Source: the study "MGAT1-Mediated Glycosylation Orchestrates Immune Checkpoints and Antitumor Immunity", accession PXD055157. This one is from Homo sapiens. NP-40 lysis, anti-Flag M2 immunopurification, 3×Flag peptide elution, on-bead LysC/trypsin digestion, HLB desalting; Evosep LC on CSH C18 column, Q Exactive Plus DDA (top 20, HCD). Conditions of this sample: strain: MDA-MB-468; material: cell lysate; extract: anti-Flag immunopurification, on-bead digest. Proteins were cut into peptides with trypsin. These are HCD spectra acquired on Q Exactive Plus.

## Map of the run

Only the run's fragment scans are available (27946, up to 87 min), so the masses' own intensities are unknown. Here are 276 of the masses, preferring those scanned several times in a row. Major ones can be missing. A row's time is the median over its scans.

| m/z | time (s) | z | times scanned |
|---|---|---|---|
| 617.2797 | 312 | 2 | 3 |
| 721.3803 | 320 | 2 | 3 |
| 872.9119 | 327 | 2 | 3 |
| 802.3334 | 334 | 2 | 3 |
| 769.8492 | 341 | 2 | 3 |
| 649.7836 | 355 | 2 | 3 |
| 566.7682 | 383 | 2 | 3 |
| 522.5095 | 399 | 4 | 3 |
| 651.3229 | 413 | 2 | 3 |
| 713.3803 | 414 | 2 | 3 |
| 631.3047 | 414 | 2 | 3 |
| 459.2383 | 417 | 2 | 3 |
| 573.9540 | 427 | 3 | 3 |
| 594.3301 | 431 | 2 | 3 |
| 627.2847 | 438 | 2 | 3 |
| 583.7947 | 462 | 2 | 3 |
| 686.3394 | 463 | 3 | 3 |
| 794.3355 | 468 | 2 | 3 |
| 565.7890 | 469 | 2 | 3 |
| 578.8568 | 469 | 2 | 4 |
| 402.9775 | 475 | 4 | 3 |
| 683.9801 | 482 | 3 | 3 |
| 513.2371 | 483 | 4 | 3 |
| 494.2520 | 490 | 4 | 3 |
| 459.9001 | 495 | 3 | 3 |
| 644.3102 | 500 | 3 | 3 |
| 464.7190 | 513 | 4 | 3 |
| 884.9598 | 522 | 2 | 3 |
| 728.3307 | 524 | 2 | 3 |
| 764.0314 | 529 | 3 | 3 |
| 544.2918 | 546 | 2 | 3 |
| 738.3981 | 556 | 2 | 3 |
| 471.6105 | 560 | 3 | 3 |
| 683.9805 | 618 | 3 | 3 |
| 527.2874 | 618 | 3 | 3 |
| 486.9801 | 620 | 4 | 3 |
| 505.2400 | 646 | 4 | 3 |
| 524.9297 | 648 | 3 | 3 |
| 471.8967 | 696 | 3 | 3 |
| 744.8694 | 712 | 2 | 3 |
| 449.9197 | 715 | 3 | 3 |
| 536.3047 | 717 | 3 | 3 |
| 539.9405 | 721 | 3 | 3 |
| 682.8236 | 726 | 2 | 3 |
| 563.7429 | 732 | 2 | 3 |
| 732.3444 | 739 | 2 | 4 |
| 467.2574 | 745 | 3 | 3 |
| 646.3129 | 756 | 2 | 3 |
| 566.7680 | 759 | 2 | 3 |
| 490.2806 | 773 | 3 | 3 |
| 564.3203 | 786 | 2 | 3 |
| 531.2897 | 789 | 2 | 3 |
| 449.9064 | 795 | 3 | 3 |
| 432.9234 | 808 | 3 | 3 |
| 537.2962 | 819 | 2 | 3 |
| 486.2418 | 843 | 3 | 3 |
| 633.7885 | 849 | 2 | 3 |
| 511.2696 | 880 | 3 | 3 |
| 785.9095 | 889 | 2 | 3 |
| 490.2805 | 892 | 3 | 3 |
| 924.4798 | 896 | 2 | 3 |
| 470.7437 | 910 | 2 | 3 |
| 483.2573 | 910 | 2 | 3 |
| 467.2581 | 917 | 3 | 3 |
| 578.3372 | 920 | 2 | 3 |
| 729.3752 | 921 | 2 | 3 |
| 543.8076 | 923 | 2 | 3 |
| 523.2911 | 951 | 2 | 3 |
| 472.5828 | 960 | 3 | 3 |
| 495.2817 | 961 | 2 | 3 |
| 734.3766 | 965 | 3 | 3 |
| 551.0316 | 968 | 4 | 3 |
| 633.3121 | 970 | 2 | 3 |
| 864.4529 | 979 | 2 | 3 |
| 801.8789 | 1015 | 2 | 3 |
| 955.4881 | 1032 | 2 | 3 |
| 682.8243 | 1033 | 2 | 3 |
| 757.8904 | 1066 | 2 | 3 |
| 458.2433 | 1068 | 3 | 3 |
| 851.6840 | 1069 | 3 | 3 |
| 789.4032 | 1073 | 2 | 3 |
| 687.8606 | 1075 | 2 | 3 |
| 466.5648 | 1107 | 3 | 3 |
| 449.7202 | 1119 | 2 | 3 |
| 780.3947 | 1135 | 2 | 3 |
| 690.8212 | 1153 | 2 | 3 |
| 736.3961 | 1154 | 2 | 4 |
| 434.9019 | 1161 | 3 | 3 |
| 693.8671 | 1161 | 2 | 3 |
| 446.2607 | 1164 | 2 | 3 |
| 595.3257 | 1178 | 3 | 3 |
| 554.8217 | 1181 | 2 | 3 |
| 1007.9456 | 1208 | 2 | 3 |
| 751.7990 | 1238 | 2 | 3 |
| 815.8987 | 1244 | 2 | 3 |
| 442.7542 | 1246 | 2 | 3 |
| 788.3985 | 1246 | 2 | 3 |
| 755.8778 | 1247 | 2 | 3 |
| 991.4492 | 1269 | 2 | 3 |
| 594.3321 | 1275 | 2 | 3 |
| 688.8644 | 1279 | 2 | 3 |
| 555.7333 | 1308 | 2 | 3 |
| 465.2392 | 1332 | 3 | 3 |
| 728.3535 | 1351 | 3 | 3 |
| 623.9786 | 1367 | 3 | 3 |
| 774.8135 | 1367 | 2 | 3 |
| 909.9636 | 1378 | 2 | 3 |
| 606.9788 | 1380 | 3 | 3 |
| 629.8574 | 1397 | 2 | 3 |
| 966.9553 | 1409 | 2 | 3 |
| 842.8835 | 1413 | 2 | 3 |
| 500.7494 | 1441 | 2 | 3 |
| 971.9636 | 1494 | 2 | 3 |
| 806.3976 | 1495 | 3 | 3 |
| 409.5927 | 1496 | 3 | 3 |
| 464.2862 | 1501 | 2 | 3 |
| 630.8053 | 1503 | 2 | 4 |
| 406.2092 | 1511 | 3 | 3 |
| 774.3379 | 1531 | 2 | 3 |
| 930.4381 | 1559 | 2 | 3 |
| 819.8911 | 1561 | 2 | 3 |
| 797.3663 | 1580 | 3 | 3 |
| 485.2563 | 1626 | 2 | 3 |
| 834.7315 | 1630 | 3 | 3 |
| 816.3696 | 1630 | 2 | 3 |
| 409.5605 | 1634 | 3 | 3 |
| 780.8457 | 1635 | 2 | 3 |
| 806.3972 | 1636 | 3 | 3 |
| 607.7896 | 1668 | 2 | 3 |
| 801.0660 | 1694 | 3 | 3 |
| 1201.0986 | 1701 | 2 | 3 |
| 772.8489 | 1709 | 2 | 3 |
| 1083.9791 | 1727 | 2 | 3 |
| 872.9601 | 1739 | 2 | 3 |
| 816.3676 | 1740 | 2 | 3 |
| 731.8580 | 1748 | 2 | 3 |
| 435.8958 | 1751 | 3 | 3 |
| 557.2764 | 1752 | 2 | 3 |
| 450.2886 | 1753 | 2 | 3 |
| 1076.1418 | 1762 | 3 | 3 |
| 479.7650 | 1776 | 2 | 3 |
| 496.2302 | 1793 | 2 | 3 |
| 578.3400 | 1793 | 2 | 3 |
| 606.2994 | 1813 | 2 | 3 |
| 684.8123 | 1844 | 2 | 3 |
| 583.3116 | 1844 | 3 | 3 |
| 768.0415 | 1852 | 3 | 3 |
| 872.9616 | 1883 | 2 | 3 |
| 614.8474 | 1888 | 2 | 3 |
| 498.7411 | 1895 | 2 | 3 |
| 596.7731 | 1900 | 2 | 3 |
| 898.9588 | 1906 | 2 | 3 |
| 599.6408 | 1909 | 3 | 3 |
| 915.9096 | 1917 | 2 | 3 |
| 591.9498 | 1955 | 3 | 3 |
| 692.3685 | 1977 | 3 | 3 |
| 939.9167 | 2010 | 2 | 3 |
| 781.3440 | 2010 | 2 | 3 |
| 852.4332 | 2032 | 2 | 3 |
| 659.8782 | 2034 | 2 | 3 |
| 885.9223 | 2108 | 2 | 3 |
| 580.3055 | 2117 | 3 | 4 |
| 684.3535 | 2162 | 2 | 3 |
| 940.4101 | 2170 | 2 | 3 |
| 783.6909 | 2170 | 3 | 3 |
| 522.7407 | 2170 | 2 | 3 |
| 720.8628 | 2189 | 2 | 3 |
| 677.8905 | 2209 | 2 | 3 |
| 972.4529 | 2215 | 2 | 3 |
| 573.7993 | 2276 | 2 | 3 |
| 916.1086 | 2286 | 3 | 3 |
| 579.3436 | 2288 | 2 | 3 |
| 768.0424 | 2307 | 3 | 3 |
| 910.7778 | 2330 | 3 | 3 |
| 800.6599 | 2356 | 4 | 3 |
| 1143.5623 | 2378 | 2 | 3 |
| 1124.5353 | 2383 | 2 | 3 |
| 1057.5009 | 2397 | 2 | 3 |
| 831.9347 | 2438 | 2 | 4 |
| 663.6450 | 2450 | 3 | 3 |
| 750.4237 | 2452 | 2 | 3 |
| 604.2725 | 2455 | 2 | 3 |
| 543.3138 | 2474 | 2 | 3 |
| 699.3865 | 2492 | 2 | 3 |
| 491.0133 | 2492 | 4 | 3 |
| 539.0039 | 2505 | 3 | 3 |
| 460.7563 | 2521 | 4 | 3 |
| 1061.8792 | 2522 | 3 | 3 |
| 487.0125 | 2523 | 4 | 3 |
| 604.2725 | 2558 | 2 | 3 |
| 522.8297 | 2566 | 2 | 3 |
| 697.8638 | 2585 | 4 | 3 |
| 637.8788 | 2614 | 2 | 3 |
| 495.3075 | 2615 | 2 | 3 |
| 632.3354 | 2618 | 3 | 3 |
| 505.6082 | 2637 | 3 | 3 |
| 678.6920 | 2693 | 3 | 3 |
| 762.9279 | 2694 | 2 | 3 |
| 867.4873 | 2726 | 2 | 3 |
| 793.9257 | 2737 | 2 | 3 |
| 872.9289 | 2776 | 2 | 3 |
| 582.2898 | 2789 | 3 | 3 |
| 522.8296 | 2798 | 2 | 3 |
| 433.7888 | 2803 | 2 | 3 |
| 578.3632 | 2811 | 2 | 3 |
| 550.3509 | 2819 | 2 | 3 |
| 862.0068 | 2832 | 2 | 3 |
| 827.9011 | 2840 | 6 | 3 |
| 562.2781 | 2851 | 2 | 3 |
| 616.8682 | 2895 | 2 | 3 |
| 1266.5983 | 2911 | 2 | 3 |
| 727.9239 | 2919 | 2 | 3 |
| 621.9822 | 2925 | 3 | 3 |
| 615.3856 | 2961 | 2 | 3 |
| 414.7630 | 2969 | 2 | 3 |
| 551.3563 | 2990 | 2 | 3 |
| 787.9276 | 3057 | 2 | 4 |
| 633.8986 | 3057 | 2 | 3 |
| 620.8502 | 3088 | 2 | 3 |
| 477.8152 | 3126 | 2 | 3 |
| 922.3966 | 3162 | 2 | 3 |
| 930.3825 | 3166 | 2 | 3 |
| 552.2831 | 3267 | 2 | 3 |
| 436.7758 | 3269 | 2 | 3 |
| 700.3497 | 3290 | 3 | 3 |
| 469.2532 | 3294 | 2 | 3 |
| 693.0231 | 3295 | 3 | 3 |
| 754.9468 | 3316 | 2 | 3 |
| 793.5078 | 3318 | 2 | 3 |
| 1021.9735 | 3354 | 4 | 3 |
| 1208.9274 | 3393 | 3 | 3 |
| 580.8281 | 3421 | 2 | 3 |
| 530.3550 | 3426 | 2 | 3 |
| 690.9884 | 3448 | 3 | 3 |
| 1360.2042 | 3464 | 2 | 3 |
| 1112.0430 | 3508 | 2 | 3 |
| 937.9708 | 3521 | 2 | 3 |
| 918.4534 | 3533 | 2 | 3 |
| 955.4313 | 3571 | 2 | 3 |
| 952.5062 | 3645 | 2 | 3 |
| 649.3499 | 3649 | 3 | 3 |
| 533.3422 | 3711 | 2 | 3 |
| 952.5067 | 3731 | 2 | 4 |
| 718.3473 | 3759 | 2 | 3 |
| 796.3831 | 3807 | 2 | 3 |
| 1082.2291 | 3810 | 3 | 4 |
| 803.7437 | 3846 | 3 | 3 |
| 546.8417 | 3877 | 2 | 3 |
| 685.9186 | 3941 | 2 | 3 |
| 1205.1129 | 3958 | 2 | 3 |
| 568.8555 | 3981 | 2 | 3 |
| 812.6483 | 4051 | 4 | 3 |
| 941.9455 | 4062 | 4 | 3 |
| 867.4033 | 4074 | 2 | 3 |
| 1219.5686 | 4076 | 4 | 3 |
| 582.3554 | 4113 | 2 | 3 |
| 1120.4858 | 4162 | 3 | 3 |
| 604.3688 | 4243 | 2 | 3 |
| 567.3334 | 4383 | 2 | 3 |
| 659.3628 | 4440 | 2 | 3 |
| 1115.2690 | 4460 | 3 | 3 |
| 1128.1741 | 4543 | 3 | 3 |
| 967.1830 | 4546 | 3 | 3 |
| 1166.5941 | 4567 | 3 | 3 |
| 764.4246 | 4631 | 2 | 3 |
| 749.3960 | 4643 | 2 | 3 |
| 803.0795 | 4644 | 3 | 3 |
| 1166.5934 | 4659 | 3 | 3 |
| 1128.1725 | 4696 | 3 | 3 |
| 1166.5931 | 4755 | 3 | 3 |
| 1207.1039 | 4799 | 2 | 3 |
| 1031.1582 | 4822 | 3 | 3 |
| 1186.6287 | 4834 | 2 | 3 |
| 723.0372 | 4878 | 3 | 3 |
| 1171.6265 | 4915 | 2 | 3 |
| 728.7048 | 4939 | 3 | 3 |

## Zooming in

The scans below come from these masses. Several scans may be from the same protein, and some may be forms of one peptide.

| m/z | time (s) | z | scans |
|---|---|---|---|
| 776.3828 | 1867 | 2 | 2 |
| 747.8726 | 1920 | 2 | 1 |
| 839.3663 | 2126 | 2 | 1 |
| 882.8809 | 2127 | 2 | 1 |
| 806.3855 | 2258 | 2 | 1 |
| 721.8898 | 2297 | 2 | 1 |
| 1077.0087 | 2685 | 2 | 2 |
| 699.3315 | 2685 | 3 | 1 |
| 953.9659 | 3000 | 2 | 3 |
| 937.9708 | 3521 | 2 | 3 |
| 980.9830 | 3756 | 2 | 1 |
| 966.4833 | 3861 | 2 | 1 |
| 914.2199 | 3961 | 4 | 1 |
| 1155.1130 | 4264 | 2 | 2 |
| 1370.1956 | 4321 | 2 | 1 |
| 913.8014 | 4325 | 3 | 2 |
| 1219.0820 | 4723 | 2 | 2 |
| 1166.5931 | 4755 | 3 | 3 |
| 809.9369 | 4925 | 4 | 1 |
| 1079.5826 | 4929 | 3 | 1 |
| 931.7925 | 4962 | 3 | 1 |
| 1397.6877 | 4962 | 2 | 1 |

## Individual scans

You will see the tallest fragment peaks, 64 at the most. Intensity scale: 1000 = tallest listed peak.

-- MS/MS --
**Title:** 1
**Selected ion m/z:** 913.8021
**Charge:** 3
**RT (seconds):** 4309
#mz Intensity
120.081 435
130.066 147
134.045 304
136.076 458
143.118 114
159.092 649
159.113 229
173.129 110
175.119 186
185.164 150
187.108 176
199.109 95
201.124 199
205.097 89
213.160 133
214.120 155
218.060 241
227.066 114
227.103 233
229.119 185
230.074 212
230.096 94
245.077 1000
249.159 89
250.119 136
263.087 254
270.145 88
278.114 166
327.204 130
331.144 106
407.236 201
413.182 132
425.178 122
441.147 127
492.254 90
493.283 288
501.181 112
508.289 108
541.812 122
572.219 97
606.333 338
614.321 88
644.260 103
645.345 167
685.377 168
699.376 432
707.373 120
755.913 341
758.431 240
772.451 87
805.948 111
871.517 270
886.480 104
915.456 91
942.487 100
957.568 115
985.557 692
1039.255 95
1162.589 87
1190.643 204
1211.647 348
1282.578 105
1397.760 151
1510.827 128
Candidates, best first: {"AVVHTHLLNPEWLVNYFGSLSVED": "confident, 99%"}
Annotation:
120.081 → Imm-F
134.045 → y1
136.076 → Imm-Y
143.118 → a2
159.092 → Imm-W
159.113 → int(SV-CO)
173.129 → int(SL-CO)
185.164 → int(LV-CO)
187.108 → int(SV)
199.109 → int(PE-CO)
201.124 → int(SL)
205.097 → int(FG)
213.160 → int(LV)
214.120 → int(VN)
227.103 → int(PE)
229.119 → int(VE)
245.077 → y2-H2O
250.119 → int(NY-CO)
263.087 → y2
278.114 → int(NY)
327.204 → int(LVN)
407.236 → b4
413.182 → int(PEW)
493.283 → b9²⁺
508.289 → b5
541.812 → b10²⁺
606.333 → b11²⁺
645.345 → b6
699.376 → b12²⁺
755.913 → b13²⁺
758.431 → b7
871.517 → b8
957.568 → a9
985.557 → b9
1211.647 → b11
1510.827 → b13

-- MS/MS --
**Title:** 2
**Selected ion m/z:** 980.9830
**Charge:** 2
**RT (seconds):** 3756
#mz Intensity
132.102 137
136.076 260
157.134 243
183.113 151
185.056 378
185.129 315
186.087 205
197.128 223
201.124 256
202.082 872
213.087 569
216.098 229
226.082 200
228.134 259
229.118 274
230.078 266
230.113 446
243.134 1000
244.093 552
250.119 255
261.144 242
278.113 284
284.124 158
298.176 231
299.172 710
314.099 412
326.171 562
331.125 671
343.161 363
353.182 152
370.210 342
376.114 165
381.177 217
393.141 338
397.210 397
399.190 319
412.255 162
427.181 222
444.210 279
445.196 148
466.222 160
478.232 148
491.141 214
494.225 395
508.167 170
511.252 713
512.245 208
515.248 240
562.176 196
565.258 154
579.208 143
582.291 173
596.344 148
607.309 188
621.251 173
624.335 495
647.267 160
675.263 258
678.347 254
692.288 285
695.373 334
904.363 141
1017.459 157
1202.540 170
Candidates, best first: {"LDNYDAPDIANIAISNEL": "confident, 99%"}
Annotation:
132.102 → y1
136.076 → Imm-Y
201.124 → a2
229.118 → b2
243.134 → y2-H2O
261.144 → y2
284.124 → int(DAP)
299.172 → int(IAN)
326.171 → int(PDI)
331.125 → int(SNE)
343.161 → b3
370.210 → int(ANIA)
393.141 → int(DNY)
397.210 → int(APDI)
412.255 → int(IANI)
444.210 → y4-H2O
445.196 → y4-NH3
508.167 → int(DNYD)
511.252 → int(PDIAN)
621.251 → b5
624.335 → int(PDIANI)
675.263 → b6-NH3
692.288 → b6
904.363 → b8
1017.459 → b9
1202.540 → b11

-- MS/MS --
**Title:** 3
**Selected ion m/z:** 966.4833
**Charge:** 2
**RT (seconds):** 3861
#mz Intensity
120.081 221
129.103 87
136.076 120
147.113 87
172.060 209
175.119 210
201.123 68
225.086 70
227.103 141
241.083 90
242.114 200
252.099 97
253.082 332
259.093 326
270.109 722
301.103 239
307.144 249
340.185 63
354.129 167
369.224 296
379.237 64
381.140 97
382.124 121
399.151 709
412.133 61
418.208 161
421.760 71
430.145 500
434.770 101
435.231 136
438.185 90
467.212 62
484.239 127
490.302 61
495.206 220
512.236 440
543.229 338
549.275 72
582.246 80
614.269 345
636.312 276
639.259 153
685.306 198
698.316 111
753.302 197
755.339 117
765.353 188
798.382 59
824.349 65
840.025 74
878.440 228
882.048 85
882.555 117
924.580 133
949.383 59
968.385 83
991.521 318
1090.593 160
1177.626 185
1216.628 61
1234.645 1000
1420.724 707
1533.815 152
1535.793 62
Candidates, best first: {"(cam)-DPELWGSVLLESNPYR": "likely, 65%", "D(cam)PELWGSVLLESNPYR": "unlikely, 5%"}
Annotation for the first candidate:
136.076 → Imm-Y
175.119 → y1
227.103 → int(PE)
242.114 → a2
252.099 → b2-H2O
270.109 → b2
340.185 → int(PEL)
381.140 → b3-H2O
399.151 → b3
418.208 → y3-NH3
435.231 → y3
484.239 → a4
512.236 → b4
549.275 → y4
636.312 → y5
698.316 → b5
755.339 → b6
765.353 → y6
878.440 → y7
991.521 → y8
1090.593 → y9
1177.626 → y10
1216.628 → y11-H2O
1234.645 → y11
1420.724 → y12
1533.815 → y13

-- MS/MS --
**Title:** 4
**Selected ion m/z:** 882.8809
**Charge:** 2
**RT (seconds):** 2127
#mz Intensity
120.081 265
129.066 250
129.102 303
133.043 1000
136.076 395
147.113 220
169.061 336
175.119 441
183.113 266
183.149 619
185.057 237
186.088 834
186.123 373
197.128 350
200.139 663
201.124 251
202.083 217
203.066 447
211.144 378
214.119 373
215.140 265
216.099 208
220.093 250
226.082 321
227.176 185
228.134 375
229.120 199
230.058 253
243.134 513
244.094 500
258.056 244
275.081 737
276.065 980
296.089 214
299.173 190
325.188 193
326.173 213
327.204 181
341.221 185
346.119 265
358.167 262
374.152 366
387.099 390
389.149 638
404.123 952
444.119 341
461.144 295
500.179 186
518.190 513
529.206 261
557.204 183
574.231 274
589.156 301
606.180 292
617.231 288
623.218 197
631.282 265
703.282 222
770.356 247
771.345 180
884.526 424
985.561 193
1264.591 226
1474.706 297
Candidates, best first: {"GQC(cam)DLELINVC(cam)NENS": "confident, 99%"}
Annotation:
133.043 → Imm-C(cam)
169.061 → b2-NH3
186.088 → b2
202.083 → y2-H2O
203.066 → y2-NH3
220.093 → y2
346.119 → b3
444.119 → b4-NH3
461.144 → b4
557.204 → b5-NH3
574.231 → b5
606.180 → y5-NH3
623.218 → y5
703.282 → b6

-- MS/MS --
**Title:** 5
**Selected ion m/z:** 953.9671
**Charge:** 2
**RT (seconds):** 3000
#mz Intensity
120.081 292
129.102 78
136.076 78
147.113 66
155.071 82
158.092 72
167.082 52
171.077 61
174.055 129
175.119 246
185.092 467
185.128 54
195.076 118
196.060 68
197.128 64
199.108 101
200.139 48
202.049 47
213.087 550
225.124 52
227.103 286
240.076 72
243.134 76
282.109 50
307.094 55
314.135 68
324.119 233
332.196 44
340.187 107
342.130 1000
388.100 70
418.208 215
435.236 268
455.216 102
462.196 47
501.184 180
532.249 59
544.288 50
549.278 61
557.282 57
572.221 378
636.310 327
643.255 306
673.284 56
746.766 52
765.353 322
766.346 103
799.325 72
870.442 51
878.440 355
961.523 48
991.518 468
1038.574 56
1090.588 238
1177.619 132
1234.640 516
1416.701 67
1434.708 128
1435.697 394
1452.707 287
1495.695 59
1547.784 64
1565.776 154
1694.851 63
Candidates, best first: {"DPELW(diox)GSVLLESNPYR": "probable, 90%"}
Annotation:
136.076 → Imm-Y
158.092 → y1-NH3
175.119 → y1
185.092 → a2
195.076 → b2-H2O
199.108 → int(PE-CO)
213.087 → b2
225.124 → int(EL-H2O)
227.103 → int(PE)
243.134 → int(EL)
314.135 → a3
324.119 → b3-H2O
340.187 → int(PEL)
342.130 → b3
418.208 → y3-NH3
435.236 → y3
455.216 → b4
462.196 → int(W(diox)GSV)
532.249 → y4-NH3
549.278 → y4
636.310 → y5
673.284 → b5
765.353 → y6
799.325 → b7-H2O
878.440 → y7
991.518 → y8
1090.588 → y9
1177.619 → y10
1234.640 → y11
1434.708 → y12-H2O
1435.697 → y12-NH3
1452.707 → y12
1547.784 → y13-H2O
1694.851 → y14

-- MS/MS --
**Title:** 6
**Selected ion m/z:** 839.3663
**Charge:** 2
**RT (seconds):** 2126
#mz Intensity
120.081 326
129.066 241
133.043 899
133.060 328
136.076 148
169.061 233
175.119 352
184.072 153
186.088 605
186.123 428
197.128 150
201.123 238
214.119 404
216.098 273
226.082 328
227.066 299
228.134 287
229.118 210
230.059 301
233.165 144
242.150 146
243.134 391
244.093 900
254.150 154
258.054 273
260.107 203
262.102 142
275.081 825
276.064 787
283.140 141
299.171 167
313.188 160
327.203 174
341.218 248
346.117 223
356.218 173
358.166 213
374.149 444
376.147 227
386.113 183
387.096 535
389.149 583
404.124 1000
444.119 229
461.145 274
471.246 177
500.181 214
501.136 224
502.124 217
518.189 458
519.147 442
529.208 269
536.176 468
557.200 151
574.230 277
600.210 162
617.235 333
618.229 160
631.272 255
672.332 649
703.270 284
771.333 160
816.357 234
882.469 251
Relative to scan 4, this peptide measures about 87.03 Da lighter. Shared peaks include that scan's b2, b3, b4, b5 and b6. Shifted by that mass: that scan's y2 to 133.060 (y1 here), y5 to 536.176 (y4 here).
Candidates, best first: {"GQC(cam)DLELINVC(cam)NEN": "confident, 99%"}
Annotation:
133.043 → Imm-C(cam)
133.060 → y1
169.061 → b2-NH3
186.088 → b2
244.093 → y2-H2O
262.102 → y2
327.203 → int(INV)
341.218 → int(LIN)
346.117 → b3
356.218 → int(LEL)
374.149 → int(NVC(cam))
376.147 → y3
389.149 → int(C(cam)DL)
404.124 → int(QC(cam)D)
444.119 → b4-NH3
461.145 → b4
471.246 → int(DLEL)
518.189 → int(C(cam)DLE)
519.147 → y4-NH3
536.176 → y4
557.200 → b5-NH3
574.230 → b5
617.235 → y5-H2O
703.270 → b6
816.357 → b7

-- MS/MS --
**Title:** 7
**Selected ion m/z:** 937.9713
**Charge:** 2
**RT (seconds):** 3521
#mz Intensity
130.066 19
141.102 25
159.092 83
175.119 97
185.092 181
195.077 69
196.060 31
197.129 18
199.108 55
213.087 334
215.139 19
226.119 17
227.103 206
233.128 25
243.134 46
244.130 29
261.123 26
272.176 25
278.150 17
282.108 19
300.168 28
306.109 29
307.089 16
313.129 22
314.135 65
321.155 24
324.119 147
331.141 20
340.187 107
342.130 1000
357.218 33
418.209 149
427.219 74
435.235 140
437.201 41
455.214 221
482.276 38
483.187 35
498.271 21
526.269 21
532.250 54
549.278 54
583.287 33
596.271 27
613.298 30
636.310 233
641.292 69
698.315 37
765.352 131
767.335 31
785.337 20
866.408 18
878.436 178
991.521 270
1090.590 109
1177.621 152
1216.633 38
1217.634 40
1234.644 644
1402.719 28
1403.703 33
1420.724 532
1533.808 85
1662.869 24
Compared with scan 5, this peptide measures about 31.99 Da lighter. Shared peaks include that scan's y4, y5, y6, y7, y8, y9, y10 and y11. Moved by the same mass: that scan's b5 to 641.292, y12 to 1420.724.
Candidates, best first: {"DPELWGSVLLESNPYR": "confident, 99%"}
Annotation:
159.092 → Imm-W
175.119 → y1
185.092 → a2
195.077 → b2-H2O
199.108 → int(PE-CO)
213.087 → b2
215.139 → int(EL-CO)
226.119 → int(GSV-H2O)
227.103 → int(PE)
233.128 → int(PY-CO)
243.134 → int(EL)
244.130 → int(GSV)
261.123 → int(PY)
313.129 → int(WGS-H2O)
314.135 → a3
321.155 → y2-NH3
324.119 → b3-H2O
331.141 → int(WGS)
340.187 → int(PEL)
342.130 → b3
418.209 → y3-NH3
427.219 → a4
435.235 → y3
437.201 → b4-H2O
455.214 → b4
526.269 → int(PELW)
532.250 → y4-NH3
549.278 → y4
583.287 → int(PELWG)
613.298 → a5
636.310 → y5
641.292 → b5
698.315 → b6
765.352 → y6
767.335 → b7-H2O
866.408 → b8-H2O
878.436 → y7
991.521 → y8
1090.590 → y9
1177.621 → y10
1216.633 → y11-H2O
1217.634 → y11-H2O iso1
1234.644 → y11
1402.719 → y12-H2O
1403.703 → y12-NH3
1420.724 → y12
1533.808 → y13

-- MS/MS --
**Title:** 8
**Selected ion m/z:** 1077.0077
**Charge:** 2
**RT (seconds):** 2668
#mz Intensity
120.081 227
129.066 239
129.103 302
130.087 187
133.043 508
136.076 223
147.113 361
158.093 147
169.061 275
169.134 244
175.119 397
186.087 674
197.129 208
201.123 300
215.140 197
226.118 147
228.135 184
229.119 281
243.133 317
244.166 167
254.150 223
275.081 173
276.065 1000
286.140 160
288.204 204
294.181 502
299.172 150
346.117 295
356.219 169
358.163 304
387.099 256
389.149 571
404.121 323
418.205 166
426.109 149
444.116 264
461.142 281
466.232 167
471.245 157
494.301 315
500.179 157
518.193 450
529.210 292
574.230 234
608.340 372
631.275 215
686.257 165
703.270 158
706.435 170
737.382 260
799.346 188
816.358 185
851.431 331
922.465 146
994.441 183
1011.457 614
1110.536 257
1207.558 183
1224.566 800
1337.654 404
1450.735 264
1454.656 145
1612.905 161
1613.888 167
Against scan 4, the neutral mass is about 388.25 Da heavier. Shared peaks include that scan's b2, b3, b4, b5 and b6. Moved by the same mass: scan 4's y2 to 608.340 (y5 here), y5 to 1011.457 (y8 here).
Candidates, best first: {"GQC(cam)DLELINVC(cam)NENSLFK": "confident, 99%"}
Annotation:
120.081 → Imm-F
129.103 → y1-H2O
130.087 → y1-NH3
133.043 → Imm-C(cam)
147.113 → y1
158.093 → a2
169.061 → b2-NH3
186.087 → b2
201.123 → int(SL)
215.140 → int(LE-CO)
228.135 → int(IN)
229.119 → int(DL)
243.133 → int(LE)
275.081 → int(C(cam)N)
276.065 → int(C(cam)D)
294.181 → y2
346.117 → b3
356.219 → int(LEL)
358.163 → int(DLE)
389.149 → int(C(cam)DL)
404.121 → int(QC(cam)D)
444.116 → b4-NH3
461.142 → b4
471.245 → int(DLEL)
494.301 → y4
518.193 → int(C(cam)DLE)
574.230 → b5
608.340 → y5
703.270 → b6
737.382 → y6
816.358 → b7
851.431 → y7
1011.457 → y8
1224.566 → y10
1337.654 → y11
1450.735 → y12

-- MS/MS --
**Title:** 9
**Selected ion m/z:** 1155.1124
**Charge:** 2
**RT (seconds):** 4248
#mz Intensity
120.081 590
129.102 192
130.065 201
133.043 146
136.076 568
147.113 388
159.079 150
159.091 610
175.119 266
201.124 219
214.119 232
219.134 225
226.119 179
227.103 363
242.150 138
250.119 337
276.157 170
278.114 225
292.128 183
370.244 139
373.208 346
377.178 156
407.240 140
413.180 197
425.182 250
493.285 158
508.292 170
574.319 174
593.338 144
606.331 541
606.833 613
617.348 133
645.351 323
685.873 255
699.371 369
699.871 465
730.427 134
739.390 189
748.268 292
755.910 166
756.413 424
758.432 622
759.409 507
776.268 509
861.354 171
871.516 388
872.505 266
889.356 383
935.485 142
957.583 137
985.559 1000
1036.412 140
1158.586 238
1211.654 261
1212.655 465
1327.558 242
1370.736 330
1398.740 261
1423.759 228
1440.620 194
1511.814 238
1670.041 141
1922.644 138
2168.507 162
Relative to scan 1, this peptide measures about 430.17 Da lighter. Shared peaks include scan 1's b6, b7, b8, b9, b11, b11²⁺, b12²⁺ and b13²⁺.
Candidates, best first: {"AVVHTHLLNPEWLVNYFGSL": "confident, 99%"}
Annotation:
120.081 → Imm-F
136.076 → Imm-Y
159.091 → Imm-W
201.124 → y2-H2O
219.134 → y2
276.157 → y3
292.128 → int(FGS)
407.240 → b4
413.180 → int(PEW)
425.182 → int(NYF)
508.292 → b5
606.331 → b11²⁺
606.833 → b11²⁺ iso1
645.351 → b6
699.371 → b12²⁺
699.871 → b12²⁺ iso1
755.910 → b13²⁺
758.432 → b7
871.516 → b8
935.485 → b16-NH3²⁺
985.559 → b9
1211.654 → b11

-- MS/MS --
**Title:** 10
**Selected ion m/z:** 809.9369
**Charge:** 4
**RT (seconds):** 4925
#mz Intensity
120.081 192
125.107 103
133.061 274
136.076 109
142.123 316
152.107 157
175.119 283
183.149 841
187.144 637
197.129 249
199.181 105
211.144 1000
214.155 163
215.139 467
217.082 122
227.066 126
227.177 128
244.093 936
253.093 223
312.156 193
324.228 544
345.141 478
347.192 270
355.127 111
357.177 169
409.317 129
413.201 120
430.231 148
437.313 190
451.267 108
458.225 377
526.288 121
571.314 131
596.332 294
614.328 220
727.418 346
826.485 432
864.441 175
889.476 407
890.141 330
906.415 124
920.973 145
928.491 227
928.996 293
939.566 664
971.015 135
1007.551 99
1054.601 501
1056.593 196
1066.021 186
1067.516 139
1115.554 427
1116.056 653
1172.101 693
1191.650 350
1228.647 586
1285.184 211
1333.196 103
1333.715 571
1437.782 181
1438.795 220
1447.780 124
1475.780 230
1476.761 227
Candidates, best first: {"LTDQLPLIIVC(cam)DRFDFVHDLVLYLYR": "confident, 99%"}
Annotation:
120.081 → Imm-F
136.076 → Imm-Y
175.119 → y1
183.149 → int(LP-CO)
187.144 → a2
197.129 → b2-H2O
199.181 → int(LI-CO)
211.144 → int(LP)
215.139 → b2
217.082 → int(TD)
227.177 → int(LI)
244.093 → int(DQ)
253.093 → int(HD)
312.156 → b3-H2O
324.228 → int(LPL)
345.141 → int(TDQ)
357.177 → int(DQL)
430.231 → a4
437.313 → int(LPLI)
451.267 → y3
458.225 → b4
571.314 → b5
596.332 → y9²⁺
614.328 → y4
727.418 → y5
826.485 → y6
889.476 → y21³⁺
928.491 → y14²⁺
928.996 → y14²⁺ iso1
939.566 → y7
1054.601 → y8
1066.021 → y16²⁺
1115.554 → y17²⁺
1116.056 → y17²⁺ iso1
1172.101 → y18²⁺
1191.650 → y9
1228.647 → y19²⁺
1285.184 → y20²⁺
1333.715 → y21²⁺
1437.782 → y11
1438.795 → y11 iso1

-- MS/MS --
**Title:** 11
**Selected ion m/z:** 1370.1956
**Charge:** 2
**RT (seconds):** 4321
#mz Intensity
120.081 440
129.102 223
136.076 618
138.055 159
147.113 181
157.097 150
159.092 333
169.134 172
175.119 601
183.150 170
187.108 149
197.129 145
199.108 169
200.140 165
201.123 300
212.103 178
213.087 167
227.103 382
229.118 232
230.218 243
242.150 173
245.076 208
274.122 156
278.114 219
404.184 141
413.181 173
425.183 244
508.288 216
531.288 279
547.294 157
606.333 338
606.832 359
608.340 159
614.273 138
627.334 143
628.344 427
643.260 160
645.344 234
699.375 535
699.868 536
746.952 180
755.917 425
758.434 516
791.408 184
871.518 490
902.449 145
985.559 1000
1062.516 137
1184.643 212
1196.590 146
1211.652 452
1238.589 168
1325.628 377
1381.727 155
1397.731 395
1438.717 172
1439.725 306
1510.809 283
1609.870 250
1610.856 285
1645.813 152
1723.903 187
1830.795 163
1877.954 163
The same neutral mass as scan 1, in a different charge state and at about the same time. Recurring here: scan 1's b6, b7, b8, b9, b11, b12²⁺, b13 and b13²⁺.
Candidates, best first: {"AVVHTHLLNPEWLVNYFGSLSVED": "probable, 90%"}
Annotation:
120.081 → Imm-F
136.076 → Imm-Y
159.092 → Imm-W
187.108 → int(SV)
199.108 → int(PE-CO)
201.123 → int(SL)
212.103 → int(NP)
227.103 → int(PE)
229.118 → int(VE)
245.076 → y2-H2O
278.114 → int(NY)
413.181 → int(PEW)
425.183 → int(NYF)
508.288 → b5
627.334 → b6-H2O
645.344 → b6
699.375 → b12²⁺
755.917 → b13²⁺
758.434 → b7
871.518 → b8
985.559 → b9
1211.652 → b11
1325.628 → y12-NH3
1397.731 → b12
1510.809 → b13
1609.870 → b14
1723.903 → b15

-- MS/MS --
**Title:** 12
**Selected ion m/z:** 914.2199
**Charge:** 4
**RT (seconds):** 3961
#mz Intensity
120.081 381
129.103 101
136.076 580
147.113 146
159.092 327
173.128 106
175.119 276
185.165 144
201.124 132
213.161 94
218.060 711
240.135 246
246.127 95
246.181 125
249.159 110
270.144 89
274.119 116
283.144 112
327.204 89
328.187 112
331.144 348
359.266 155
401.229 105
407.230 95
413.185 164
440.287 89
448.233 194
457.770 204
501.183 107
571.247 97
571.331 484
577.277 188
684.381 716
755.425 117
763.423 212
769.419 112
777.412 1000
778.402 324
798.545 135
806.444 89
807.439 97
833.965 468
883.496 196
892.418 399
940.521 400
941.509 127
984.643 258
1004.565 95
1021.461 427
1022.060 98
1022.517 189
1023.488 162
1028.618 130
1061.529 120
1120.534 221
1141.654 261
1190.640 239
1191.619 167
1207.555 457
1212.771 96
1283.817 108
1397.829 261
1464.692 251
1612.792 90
Candidates, best first: {"RAVVHTHLLNPEWLVNYFGSLSVEDSLEC(cam)LR": "confident, 99%"}
Annotation:
120.081 → Imm-F
136.076 → Imm-Y
159.092 → Imm-W
173.128 → int(SL-CO)
175.119 → y1
185.165 → int(LV-CO)
201.124 → int(SL)
213.161 → int(LV)
246.127 → int(C(cam)L-CO)
274.119 → int(C(cam)L)
327.204 → int(LVN)
401.229 → b7²⁺
413.185 → int(PEW)
448.233 → y3
457.770 → b8²⁺
571.331 → b10²⁺
577.277 → y4
684.381 → b12²⁺
777.412 → b13²⁺
833.965 → b14²⁺
883.496 → b15²⁺
892.418 → y7
940.521 → b16²⁺
1021.461 → y8
1022.060 → b17²⁺
1120.534 → y9
1141.654 → b10
1207.555 → y10
1464.692 → y13

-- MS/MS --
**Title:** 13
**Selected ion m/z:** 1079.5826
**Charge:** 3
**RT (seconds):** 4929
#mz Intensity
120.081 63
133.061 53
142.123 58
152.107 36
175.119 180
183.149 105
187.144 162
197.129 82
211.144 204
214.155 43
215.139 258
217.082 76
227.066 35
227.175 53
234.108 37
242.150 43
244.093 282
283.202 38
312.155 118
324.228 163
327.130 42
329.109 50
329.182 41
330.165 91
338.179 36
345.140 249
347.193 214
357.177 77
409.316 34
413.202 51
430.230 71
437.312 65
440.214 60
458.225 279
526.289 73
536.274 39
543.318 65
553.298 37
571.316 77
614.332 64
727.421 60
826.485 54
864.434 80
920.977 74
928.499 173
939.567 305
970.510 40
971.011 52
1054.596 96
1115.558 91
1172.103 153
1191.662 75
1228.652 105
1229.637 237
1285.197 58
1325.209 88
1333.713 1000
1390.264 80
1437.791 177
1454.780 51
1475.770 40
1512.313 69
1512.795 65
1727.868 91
Same neutral mass as scan 10, in a different charge state and at about the same time. The peaks in common include scan 10's y9, y11, y14²⁺, y17²⁺, y18²⁺, y19²⁺, y20²⁺ and y21²⁺.
Candidates, best first: {"LTDQLPLIIVC(cam)DRFDFVHDLVLYLYR": "confident, 99%"}
Annotation:
120.081 → Imm-F
175.119 → y1
183.149 → int(LP-CO)
187.144 → a2
197.129 → b2-H2O
211.144 → int(LP)
214.155 → int(QL-CO)
215.139 → b2
217.082 → int(TD)
227.175 → int(LI)
242.150 → int(QL)
244.093 → int(DQ)
312.155 → b3-H2O
324.228 → int(LPL)
327.130 → int(TDQ-H2O)
330.165 → b3
338.179 → y2
345.140 → int(TDQ)
357.177 → int(DQL)
430.230 → a4
437.312 → int(LPLI)
440.214 → b4-H2O
458.225 → b4
543.318 → a5
553.298 → b5-H2O
571.316 → b5
614.332 → y4
727.421 → y5
826.485 → y6
928.499 → y14²⁺
939.567 → y7
1054.596 → y8
1115.558 → y17²⁺
1172.103 → y18²⁺
1191.662 → y9
1228.652 → y19²⁺
1285.197 → y20²⁺
1325.209 → y21-NH3²⁺
1333.713 → y21²⁺
1390.264 → y22²⁺
1437.791 → y11

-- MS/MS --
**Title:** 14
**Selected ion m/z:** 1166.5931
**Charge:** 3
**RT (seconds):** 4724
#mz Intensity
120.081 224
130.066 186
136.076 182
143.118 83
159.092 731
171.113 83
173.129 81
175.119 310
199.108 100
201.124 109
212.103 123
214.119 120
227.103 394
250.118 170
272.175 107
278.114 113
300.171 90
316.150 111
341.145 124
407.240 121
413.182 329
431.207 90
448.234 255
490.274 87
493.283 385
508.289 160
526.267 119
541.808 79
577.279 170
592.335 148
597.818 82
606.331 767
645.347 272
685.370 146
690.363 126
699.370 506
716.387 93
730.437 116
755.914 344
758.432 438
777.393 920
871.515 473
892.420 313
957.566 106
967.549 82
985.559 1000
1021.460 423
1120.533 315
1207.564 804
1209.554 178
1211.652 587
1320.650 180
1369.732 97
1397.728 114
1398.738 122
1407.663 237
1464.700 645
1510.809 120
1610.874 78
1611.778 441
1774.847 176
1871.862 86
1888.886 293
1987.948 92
Compared with scan 12, this peptide measures about 156.09 Da lighter. The peaks in common include that scan's y1, y3, y4, y7, y8, y9, y10 and y13. Moved by the same mass, divided by the ion's charge: that scan's b10 to 985.559 (b9 here), b10²⁺ to 493.283 (b9²⁺ here), b12²⁺ to 606.331 (b11²⁺ here), b13²⁺ to 699.370 (b12²⁺ here), b14²⁺ to 755.914 (b13²⁺ here).
Candidates, best first: {"AVVHTHLLNPEWLVNYFGSLSVEDSLEC(cam)LR": "confident, 99%"}
Annotation:
120.081 → Imm-F
136.076 → Imm-Y
143.118 → a2
159.092 → Imm-W
171.113 → b2
173.129 → int(SL-CO)
175.119 → y1
199.108 → int(PE-CO)
201.124 → int(SL)
212.103 → int(NP)
214.119 → int(VN)
227.103 → int(PE)
250.118 → int(NY-CO)
272.175 → int(WL-CO)
278.114 → int(NY)
300.171 → int(WL)
316.150 → int(SVE)
341.145 → int(NPE)
407.240 → b4
413.182 → int(PEW)
431.207 → y3-NH3
448.234 → y3
490.274 → b5-H2O
493.283 → b9²⁺
508.289 → b5
526.267 → int(PEWL)
541.808 → b10²⁺
577.279 → y4
597.818 → b11-NH3²⁺
606.331 → b11²⁺
645.347 → b6
690.363 → y5
699.370 → b12²⁺
730.437 → a7
755.914 → b13²⁺
758.432 → b7
777.393 → y6
871.515 → b8
892.420 → y7
957.566 → a9
967.549 → b9-H2O
985.559 → b9
1021.460 → y8
1120.533 → y9
1207.564 → y10
1211.652 → b11
1320.650 → y11
1369.732 → a12
1397.728 → b12
1398.738 → b12 iso1
1464.700 → y13
1510.809 → b13
1611.778 → y14
1774.847 → y15
1871.862 → y16-NH3
1888.886 → y16
1987.948 → y17

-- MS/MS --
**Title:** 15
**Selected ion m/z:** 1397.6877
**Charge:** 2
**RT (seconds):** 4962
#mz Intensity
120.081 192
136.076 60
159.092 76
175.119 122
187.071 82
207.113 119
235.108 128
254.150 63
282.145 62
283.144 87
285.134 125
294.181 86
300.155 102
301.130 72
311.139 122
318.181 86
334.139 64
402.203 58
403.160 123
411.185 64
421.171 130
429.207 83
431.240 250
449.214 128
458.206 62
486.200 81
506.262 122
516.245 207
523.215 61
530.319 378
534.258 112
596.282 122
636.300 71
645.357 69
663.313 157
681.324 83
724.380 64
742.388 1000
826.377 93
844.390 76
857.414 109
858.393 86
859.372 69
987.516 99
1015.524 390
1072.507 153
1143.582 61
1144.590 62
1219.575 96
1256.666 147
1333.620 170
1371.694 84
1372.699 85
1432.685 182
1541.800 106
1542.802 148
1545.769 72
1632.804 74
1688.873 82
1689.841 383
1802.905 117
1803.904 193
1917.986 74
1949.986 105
Candidates, best first: {"SFEGLFYFLGSIVNFSQDPDVHFK at M+1": "confident, 99%"}
Annotation:
120.081 → Imm-F
136.076 → Imm-Y
187.071 → int(EG)
207.113 → a2
235.108 → b2
282.145 → int(EGL-H2O)
283.144 → int(FY-CO)
285.134 → int(HF)
294.181 → y2
300.155 → int(EGL)
311.139 → int(FY)
318.181 → int(GLF)
334.139 → int(FEG)
403.160 → b4-H2O
421.171 → b4
431.240 → y3
449.214 → int(PDVH)
458.206 → int(FYF)
506.262 → a5
516.245 → b5-H2O
534.258 → b5
596.282 → int(PDVHF)
663.313 → b6-H2O
681.324 → b6
724.380 → y6-H2O
742.388 → y6
826.377 → b7-H2O
844.390 → b7
857.414 → y7
1072.507 → y9
1219.575 → y10
1333.620 → y11
1432.685 → y12
1545.769 → y13
1632.804 → y14
1802.905 → y16
1803.904 → y16 iso1
1949.986 → y17

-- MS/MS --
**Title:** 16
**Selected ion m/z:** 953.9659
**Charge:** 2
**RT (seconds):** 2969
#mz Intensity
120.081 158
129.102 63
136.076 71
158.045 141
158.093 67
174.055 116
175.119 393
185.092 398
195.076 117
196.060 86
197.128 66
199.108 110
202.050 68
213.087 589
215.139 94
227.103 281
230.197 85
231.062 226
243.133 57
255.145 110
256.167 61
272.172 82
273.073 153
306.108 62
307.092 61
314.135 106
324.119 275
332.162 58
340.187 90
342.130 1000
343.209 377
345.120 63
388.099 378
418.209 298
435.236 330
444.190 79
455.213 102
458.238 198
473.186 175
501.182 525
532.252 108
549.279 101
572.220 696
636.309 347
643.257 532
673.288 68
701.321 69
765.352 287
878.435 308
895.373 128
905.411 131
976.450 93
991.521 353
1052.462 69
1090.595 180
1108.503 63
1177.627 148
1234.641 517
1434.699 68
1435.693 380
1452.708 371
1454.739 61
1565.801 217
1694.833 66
Same precursor as scan 5. Recurring here: that scan's y6, y7, y8, y9, y10, y11, y12 and y14.
Candidates, best first: {"DPELW(diox)GSVLLESNPYR": "probable, 90%"}
Annotation:
136.076 → Imm-Y
158.093 → y1-NH3
175.119 → y1
185.092 → a2
195.076 → b2-H2O
199.108 → int(PE-CO)
213.087 → b2
215.139 → int(EL-CO)
227.103 → int(PE)
243.133 → int(EL)
314.135 → a3
324.119 → b3-H2O
332.162 → int(LW(diox))
340.187 → int(PEL)
342.130 → b3
418.209 → y3-NH3
435.236 → y3
455.213 → b4
532.252 → y4-NH3
549.279 → y4
636.309 → y5
673.288 → b5
765.352 → y6
878.435 → y7
991.521 → y8
1090.595 → y9
1177.627 → y10
1234.641 → y11
1434.699 → y12-H2O
1435.693 → y12-NH3
1452.708 → y12
1565.801 → y13
1694.833 → y14

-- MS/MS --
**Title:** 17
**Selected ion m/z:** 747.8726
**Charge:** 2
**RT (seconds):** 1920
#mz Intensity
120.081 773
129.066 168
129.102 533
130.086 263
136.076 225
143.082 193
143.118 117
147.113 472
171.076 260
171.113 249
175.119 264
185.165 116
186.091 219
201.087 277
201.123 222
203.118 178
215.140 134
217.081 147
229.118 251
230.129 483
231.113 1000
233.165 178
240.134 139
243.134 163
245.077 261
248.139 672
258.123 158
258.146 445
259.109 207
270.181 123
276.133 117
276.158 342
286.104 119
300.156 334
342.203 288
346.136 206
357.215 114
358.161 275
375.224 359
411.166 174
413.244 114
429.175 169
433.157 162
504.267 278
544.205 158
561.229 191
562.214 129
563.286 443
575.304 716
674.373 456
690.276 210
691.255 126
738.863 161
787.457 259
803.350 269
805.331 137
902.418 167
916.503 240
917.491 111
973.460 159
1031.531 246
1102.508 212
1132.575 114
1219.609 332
Candidates, best first: {"QFSTDELVAEVEK": "confident, 99%"}
Annotation:
120.081 → Imm-F
129.102 → y1-H2O
130.086 → y1-NH3
143.118 → int(VA-CO)
147.113 → y1
171.113 → int(VA)
201.087 → int(AE)
201.123 → int(EV-CO)
215.140 → int(EL-CO)
217.081 → int(TD)
229.118 → int(EV)
243.134 → int(EL)
245.077 → int(DE)
248.139 → a2
258.123 → b2-H2O
258.146 → y2-H2O
259.109 → b2-NH3
276.133 → b2
276.158 → y2
300.156 → int(VAE)
342.203 → int(ELV)
357.215 → y3-H2O
358.161 → int(DEL)
375.224 → y3
433.157 → int(STDE)
504.267 → y4
561.229 → b5-H2O
562.214 → b5-NH3
575.304 → y5
674.373 → y6
690.276 → b6-H2O
691.255 → b6-NH3
738.863 → prec-H2O²⁺
787.457 → y7
916.503 → y8
973.460 → b9-H2O
1031.531 → y9
1102.508 → b10-H2O
1132.575 → y10
1219.609 → y11

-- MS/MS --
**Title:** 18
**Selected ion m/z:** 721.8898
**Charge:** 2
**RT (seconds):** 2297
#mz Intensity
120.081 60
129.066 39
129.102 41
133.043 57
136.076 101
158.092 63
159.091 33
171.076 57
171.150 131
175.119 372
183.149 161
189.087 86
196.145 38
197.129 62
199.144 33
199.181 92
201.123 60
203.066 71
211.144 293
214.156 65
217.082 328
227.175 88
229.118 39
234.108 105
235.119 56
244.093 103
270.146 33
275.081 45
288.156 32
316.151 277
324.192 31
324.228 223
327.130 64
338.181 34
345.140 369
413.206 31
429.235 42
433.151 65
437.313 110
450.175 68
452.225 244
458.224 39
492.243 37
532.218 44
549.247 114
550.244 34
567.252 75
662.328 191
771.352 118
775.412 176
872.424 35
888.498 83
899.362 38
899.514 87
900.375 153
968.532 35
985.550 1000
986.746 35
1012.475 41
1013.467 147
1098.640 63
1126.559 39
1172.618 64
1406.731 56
Candidates, best first: {"TDQLPLIIVC(cam)DR": "confident, 99%"}
Annotation:
133.043 → Imm-C(cam)
158.092 → y1-NH3
175.119 → y1
183.149 → int(LP-CO)
189.087 → a2
199.181 → int(LI-CO)
211.144 → int(LP)
217.082 → b2
227.175 → int(LI)
244.093 → int(DQ)
324.228 → int(LPL)
327.130 → b3-H2O
345.140 → b3
433.151 → y3-NH3
437.313 → int(LPLI)
450.175 → y3
458.224 → b4
532.218 → y4-NH3
549.247 → y4
662.328 → y5
775.412 → y6
888.498 → y7
968.532 → y8-NH3
985.550 → y8
1098.640 → y9

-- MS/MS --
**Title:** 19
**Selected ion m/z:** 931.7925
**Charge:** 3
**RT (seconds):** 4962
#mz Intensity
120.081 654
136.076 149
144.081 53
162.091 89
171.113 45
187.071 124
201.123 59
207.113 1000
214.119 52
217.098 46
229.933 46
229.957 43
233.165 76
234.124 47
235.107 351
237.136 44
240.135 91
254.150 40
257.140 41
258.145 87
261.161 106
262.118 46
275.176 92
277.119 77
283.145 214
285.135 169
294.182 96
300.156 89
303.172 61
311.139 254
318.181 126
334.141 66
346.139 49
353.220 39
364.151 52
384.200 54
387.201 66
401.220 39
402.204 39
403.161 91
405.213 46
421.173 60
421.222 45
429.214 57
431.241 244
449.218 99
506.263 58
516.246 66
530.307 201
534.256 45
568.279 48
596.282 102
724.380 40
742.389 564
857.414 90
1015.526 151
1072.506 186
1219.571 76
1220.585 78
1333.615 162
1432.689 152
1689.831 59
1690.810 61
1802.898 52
Candidates, best first: {"SFEGLFYFLGSIVNFSQDPDVHFK": "confident, 99%"}
Annotation:
120.081 → Imm-F
136.076 → Imm-Y
171.113 → int(GL)
187.071 → int(EG)
201.123 → int(SI)
207.113 → a2
214.119 → int(VN)
217.098 → b2-H2O
233.165 → int(LF-CO)
234.124 → int(NF-CO)
235.107 → b2
237.136 → int(VH)
240.135 → int(LGS-H2O)
257.140 → int(HF-CO)
258.145 → int(LGS)
261.161 → int(LF)
262.118 → int(NF)
277.119 → int(FE)
283.145 → int(FY-CO)
285.135 → int(HF)
294.182 → y2
300.156 → int(EGL)
311.139 → int(FY)
318.181 → int(GLF)
334.141 → int(FEG)
346.139 → b3-H2O
364.151 → b3
403.161 → b4-H2O
405.213 → int(FLGS)
421.173 → b4
429.214 → y7²⁺
431.241 → y3
506.263 → a5
516.246 → b5-H2O
530.307 → y4
534.256 → b5
596.282 → int(PDVHF)
724.380 → y6-H2O
742.389 → y6
857.414 → y7
1072.506 → y9
1219.571 → y10
1220.585 → y10 iso1
1333.615 → y11
1432.689 → y12
1689.831 → y15
1802.898 → y16

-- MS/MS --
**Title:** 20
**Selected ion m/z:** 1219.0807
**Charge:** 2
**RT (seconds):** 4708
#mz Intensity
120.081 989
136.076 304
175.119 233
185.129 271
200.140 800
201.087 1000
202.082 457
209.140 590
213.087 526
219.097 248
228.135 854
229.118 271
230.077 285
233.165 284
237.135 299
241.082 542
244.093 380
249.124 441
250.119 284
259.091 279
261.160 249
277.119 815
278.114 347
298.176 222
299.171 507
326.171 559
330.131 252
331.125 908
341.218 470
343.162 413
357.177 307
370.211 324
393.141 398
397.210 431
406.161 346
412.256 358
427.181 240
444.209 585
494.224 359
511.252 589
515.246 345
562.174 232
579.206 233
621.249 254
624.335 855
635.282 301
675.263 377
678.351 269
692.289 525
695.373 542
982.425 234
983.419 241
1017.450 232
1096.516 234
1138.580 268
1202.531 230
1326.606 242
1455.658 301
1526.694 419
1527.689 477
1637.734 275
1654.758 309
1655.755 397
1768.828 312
Relative to scan 2, the neutral mass is about 476.20 Da heavier. Shared peaks include that scan's b2, b3, b5, b6, b9 and b11.
Candidates, best first: {"LDNYDAPDIANIAISNELFEEA": "probable, 90%"}
Annotation:
120.081 → Imm-F
136.076 → Imm-Y
201.087 → y2-H2O
219.097 → y2
229.118 → b2
330.131 → y3-H2O
343.162 → b3
621.249 → b5
675.263 → b6-NH3
692.289 → b6
1017.450 → b9
1202.531 → b11

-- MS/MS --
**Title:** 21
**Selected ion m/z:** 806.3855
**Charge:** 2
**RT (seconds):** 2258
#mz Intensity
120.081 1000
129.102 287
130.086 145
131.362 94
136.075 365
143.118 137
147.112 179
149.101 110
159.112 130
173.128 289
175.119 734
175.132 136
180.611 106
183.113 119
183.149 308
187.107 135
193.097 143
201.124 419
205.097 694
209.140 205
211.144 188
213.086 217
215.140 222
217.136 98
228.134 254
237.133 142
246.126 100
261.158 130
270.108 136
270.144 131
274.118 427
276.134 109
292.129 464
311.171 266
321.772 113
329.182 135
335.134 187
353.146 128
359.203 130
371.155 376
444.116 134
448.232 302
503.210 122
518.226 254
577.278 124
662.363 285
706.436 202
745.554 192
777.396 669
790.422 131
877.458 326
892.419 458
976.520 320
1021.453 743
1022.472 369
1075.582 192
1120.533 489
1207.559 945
Relative to scan 14, the neutral mass is about 1886.00 Da lighter. Shared peaks include scan 14's y1, y3, y4, y6, y7, y8, y9 and y10.
Candidates, best first: {"FGSLSVEDSLEC(cam)LR": "confident, 99%"}
Annotation:
120.081 → Imm-F
159.112 → int(SV-CO)
173.128 → int(SL-CO)
175.119 → y1
183.113 → int(SL-H2O)
187.107 → int(SV)
201.124 → int(SL)
205.097 → b2
274.118 → b3-H2O
292.129 → b3
448.232 → y3
577.278 → y4
777.396 → y6
892.419 → y7
1021.453 → y8
1120.533 → y9
1207.559 → y10

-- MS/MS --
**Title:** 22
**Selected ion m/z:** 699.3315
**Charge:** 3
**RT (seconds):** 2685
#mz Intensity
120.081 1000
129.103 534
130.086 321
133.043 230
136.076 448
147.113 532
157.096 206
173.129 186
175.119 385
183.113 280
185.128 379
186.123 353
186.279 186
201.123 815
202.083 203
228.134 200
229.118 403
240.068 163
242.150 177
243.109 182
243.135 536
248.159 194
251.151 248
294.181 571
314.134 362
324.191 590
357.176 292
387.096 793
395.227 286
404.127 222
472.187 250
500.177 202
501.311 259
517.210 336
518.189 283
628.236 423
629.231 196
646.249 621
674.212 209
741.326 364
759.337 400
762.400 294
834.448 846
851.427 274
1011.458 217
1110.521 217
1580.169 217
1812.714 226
Compared with scan 8, this peptide measures about 57.03 Da lighter. Recurring here: scan 8's y1, y2, y7 and y8. Moved by the same mass: scan 8's b5 to 517.210 (b4 here), b6 to 646.249 (b5 here), b7 to 759.337 (b6 here).
Candidates, best first: {"QC(cam)DLELINVC(cam)NENSLFK": "confident, 99%"}
Annotation:
120.081 → Imm-F
129.103 → y1-H2O
130.086 → y1-NH3
133.043 → Imm-C(cam)
147.113 → y1
294.181 → y2
387.096 → b3-NH3
404.127 → b3
500.177 → b4-NH3
517.210 → b4
518.189 → int(C(cam)DLE)
628.236 → b5-H2O
629.231 → b5-NH3
646.249 → b5
741.326 → b6-H2O
759.337 → b6
851.427 → y7
1011.458 → y8
1110.521 → y9

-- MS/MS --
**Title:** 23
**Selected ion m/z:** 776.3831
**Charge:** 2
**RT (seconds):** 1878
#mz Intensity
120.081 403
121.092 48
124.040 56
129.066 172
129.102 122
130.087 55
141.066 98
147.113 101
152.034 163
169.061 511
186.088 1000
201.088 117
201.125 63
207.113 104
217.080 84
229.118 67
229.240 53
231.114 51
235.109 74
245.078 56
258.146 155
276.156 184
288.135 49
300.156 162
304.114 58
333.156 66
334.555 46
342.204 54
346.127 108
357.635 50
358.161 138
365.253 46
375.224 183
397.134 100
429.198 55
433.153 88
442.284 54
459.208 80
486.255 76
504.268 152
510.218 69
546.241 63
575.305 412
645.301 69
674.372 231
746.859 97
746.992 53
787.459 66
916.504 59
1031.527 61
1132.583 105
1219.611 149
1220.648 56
Relative to scan 17, the neutral mass is about 57.02 Da heavier. The peaks in common include that scan's y4, y5, y6, y7, y8, y9, y10 and y11. Shifted by that mass: scan 17's b2 to 333.156 (b3 here).
Candidates, best first: {"GQFSTDELVAEVEK": "confident, 99%"}
Annotation:
120.081 → Imm-F
129.102 → y1-H2O
130.087 → y1-NH3
147.113 → y1
169.061 → b2-NH3
186.088 → b2
201.088 → int(AE)
201.125 → int(EV-CO)
207.113 → int(FS-CO)
217.080 → int(TD)
229.118 → int(EV)
235.109 → int(FS)
245.078 → int(DE)
258.146 → y2-H2O
276.156 → y2
300.156 → int(VAE)
304.114 → int(STD)
333.156 → b3
342.204 → int(ELV)
346.127 → int(TDE)
358.161 → int(DEL)
375.224 → y3
429.198 → int(AEVE)
459.208 → int(TDEL)
486.255 → y4-H2O
504.268 → y4
575.305 → y5
674.372 → y6
787.459 → y7
916.504 → y8
1031.527 → y9
1132.583 → y10
1219.611 → y11

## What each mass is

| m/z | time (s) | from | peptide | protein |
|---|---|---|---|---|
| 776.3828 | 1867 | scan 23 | GQFSTDELVAEVEK | CLTC (or a close relative) |
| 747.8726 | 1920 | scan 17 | QFSTDELVAEVEK | CLTC (or a close relative) |
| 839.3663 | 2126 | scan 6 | GQC(cam)DLELINVC(cam)NEN | CLTC |
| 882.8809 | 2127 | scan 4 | GQC(cam)DLELINVC(cam)NENS | CLTC |
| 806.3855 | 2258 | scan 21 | FGSLSVEDSLEC(cam)LR | CLTC |
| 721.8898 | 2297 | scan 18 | TDQLPLIIVC(cam)DR | CLTC (or a close relative) |
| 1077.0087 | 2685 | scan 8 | GQC(cam)DLELINVC(cam)NENSLFK | CLTC |
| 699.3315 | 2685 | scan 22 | QC(cam)DLELINVC(cam)NENSLFK | CLTC |
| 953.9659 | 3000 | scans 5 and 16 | DPELW(diox)GSVLLESNPYR | CLTC |
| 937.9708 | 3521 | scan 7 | DPELWGSVLLESNPYR | CLTC |
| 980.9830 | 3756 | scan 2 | LDNYDAPDIANIAISNEL | CLTC |
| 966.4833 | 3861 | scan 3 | (cam)-DPELWGSVLLESNPYR (uncertain) | CLTC, if the peptide is right |
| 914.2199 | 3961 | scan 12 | RAVVHTHLLNPEWLVNYFGSLSVEDSLEC(cam)LR | CLTC |
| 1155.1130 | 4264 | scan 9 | AVVHTHLLNPEWLVNYFGSL | CLTC |
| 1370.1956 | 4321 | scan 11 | AVVHTHLLNPEWLVNYFGSLSVED | CLTC |
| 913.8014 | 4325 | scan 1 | AVVHTHLLNPEWLVNYFGSLSVED | CLTC |
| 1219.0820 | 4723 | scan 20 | LDNYDAPDIANIAISNELFEEA | CLTC |
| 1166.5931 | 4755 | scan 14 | AVVHTHLLNPEWLVNYFGSLSVEDSLEC(cam)LR | CLTC |
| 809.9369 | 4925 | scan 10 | LTDQLPLIIVC(cam)DRFDFVHDLVLYLYR | CLTC |
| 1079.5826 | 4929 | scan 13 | LTDQLPLIIVC(cam)DRFDFVHDLVLYLYR | CLTC |
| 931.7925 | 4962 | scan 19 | SFEGLFYFLGSIVNFSQDPDVHFK | CLTC |
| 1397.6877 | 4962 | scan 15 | SFEGLFYFLGSIVNFSQDPDVHFK at M+1 | CLTC |

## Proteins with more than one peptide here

- Scans 1, 2, 4, 5, 6, 7, 8, 9, 10, 11, 12, 13, 14, 15, 16, 17, 18, 19, 20, 21, 22 and 23: 17 peptides of Clathrin heavy chain 1 (CLTC, Q00610). These scans cover residues 638-668, 707-730, 768-793, 838-851, 924-941, 952-967 and 1047-1068 of its 1675 residues. 3 of the peptides could also come from a close relative. Scan 3 may belong here too.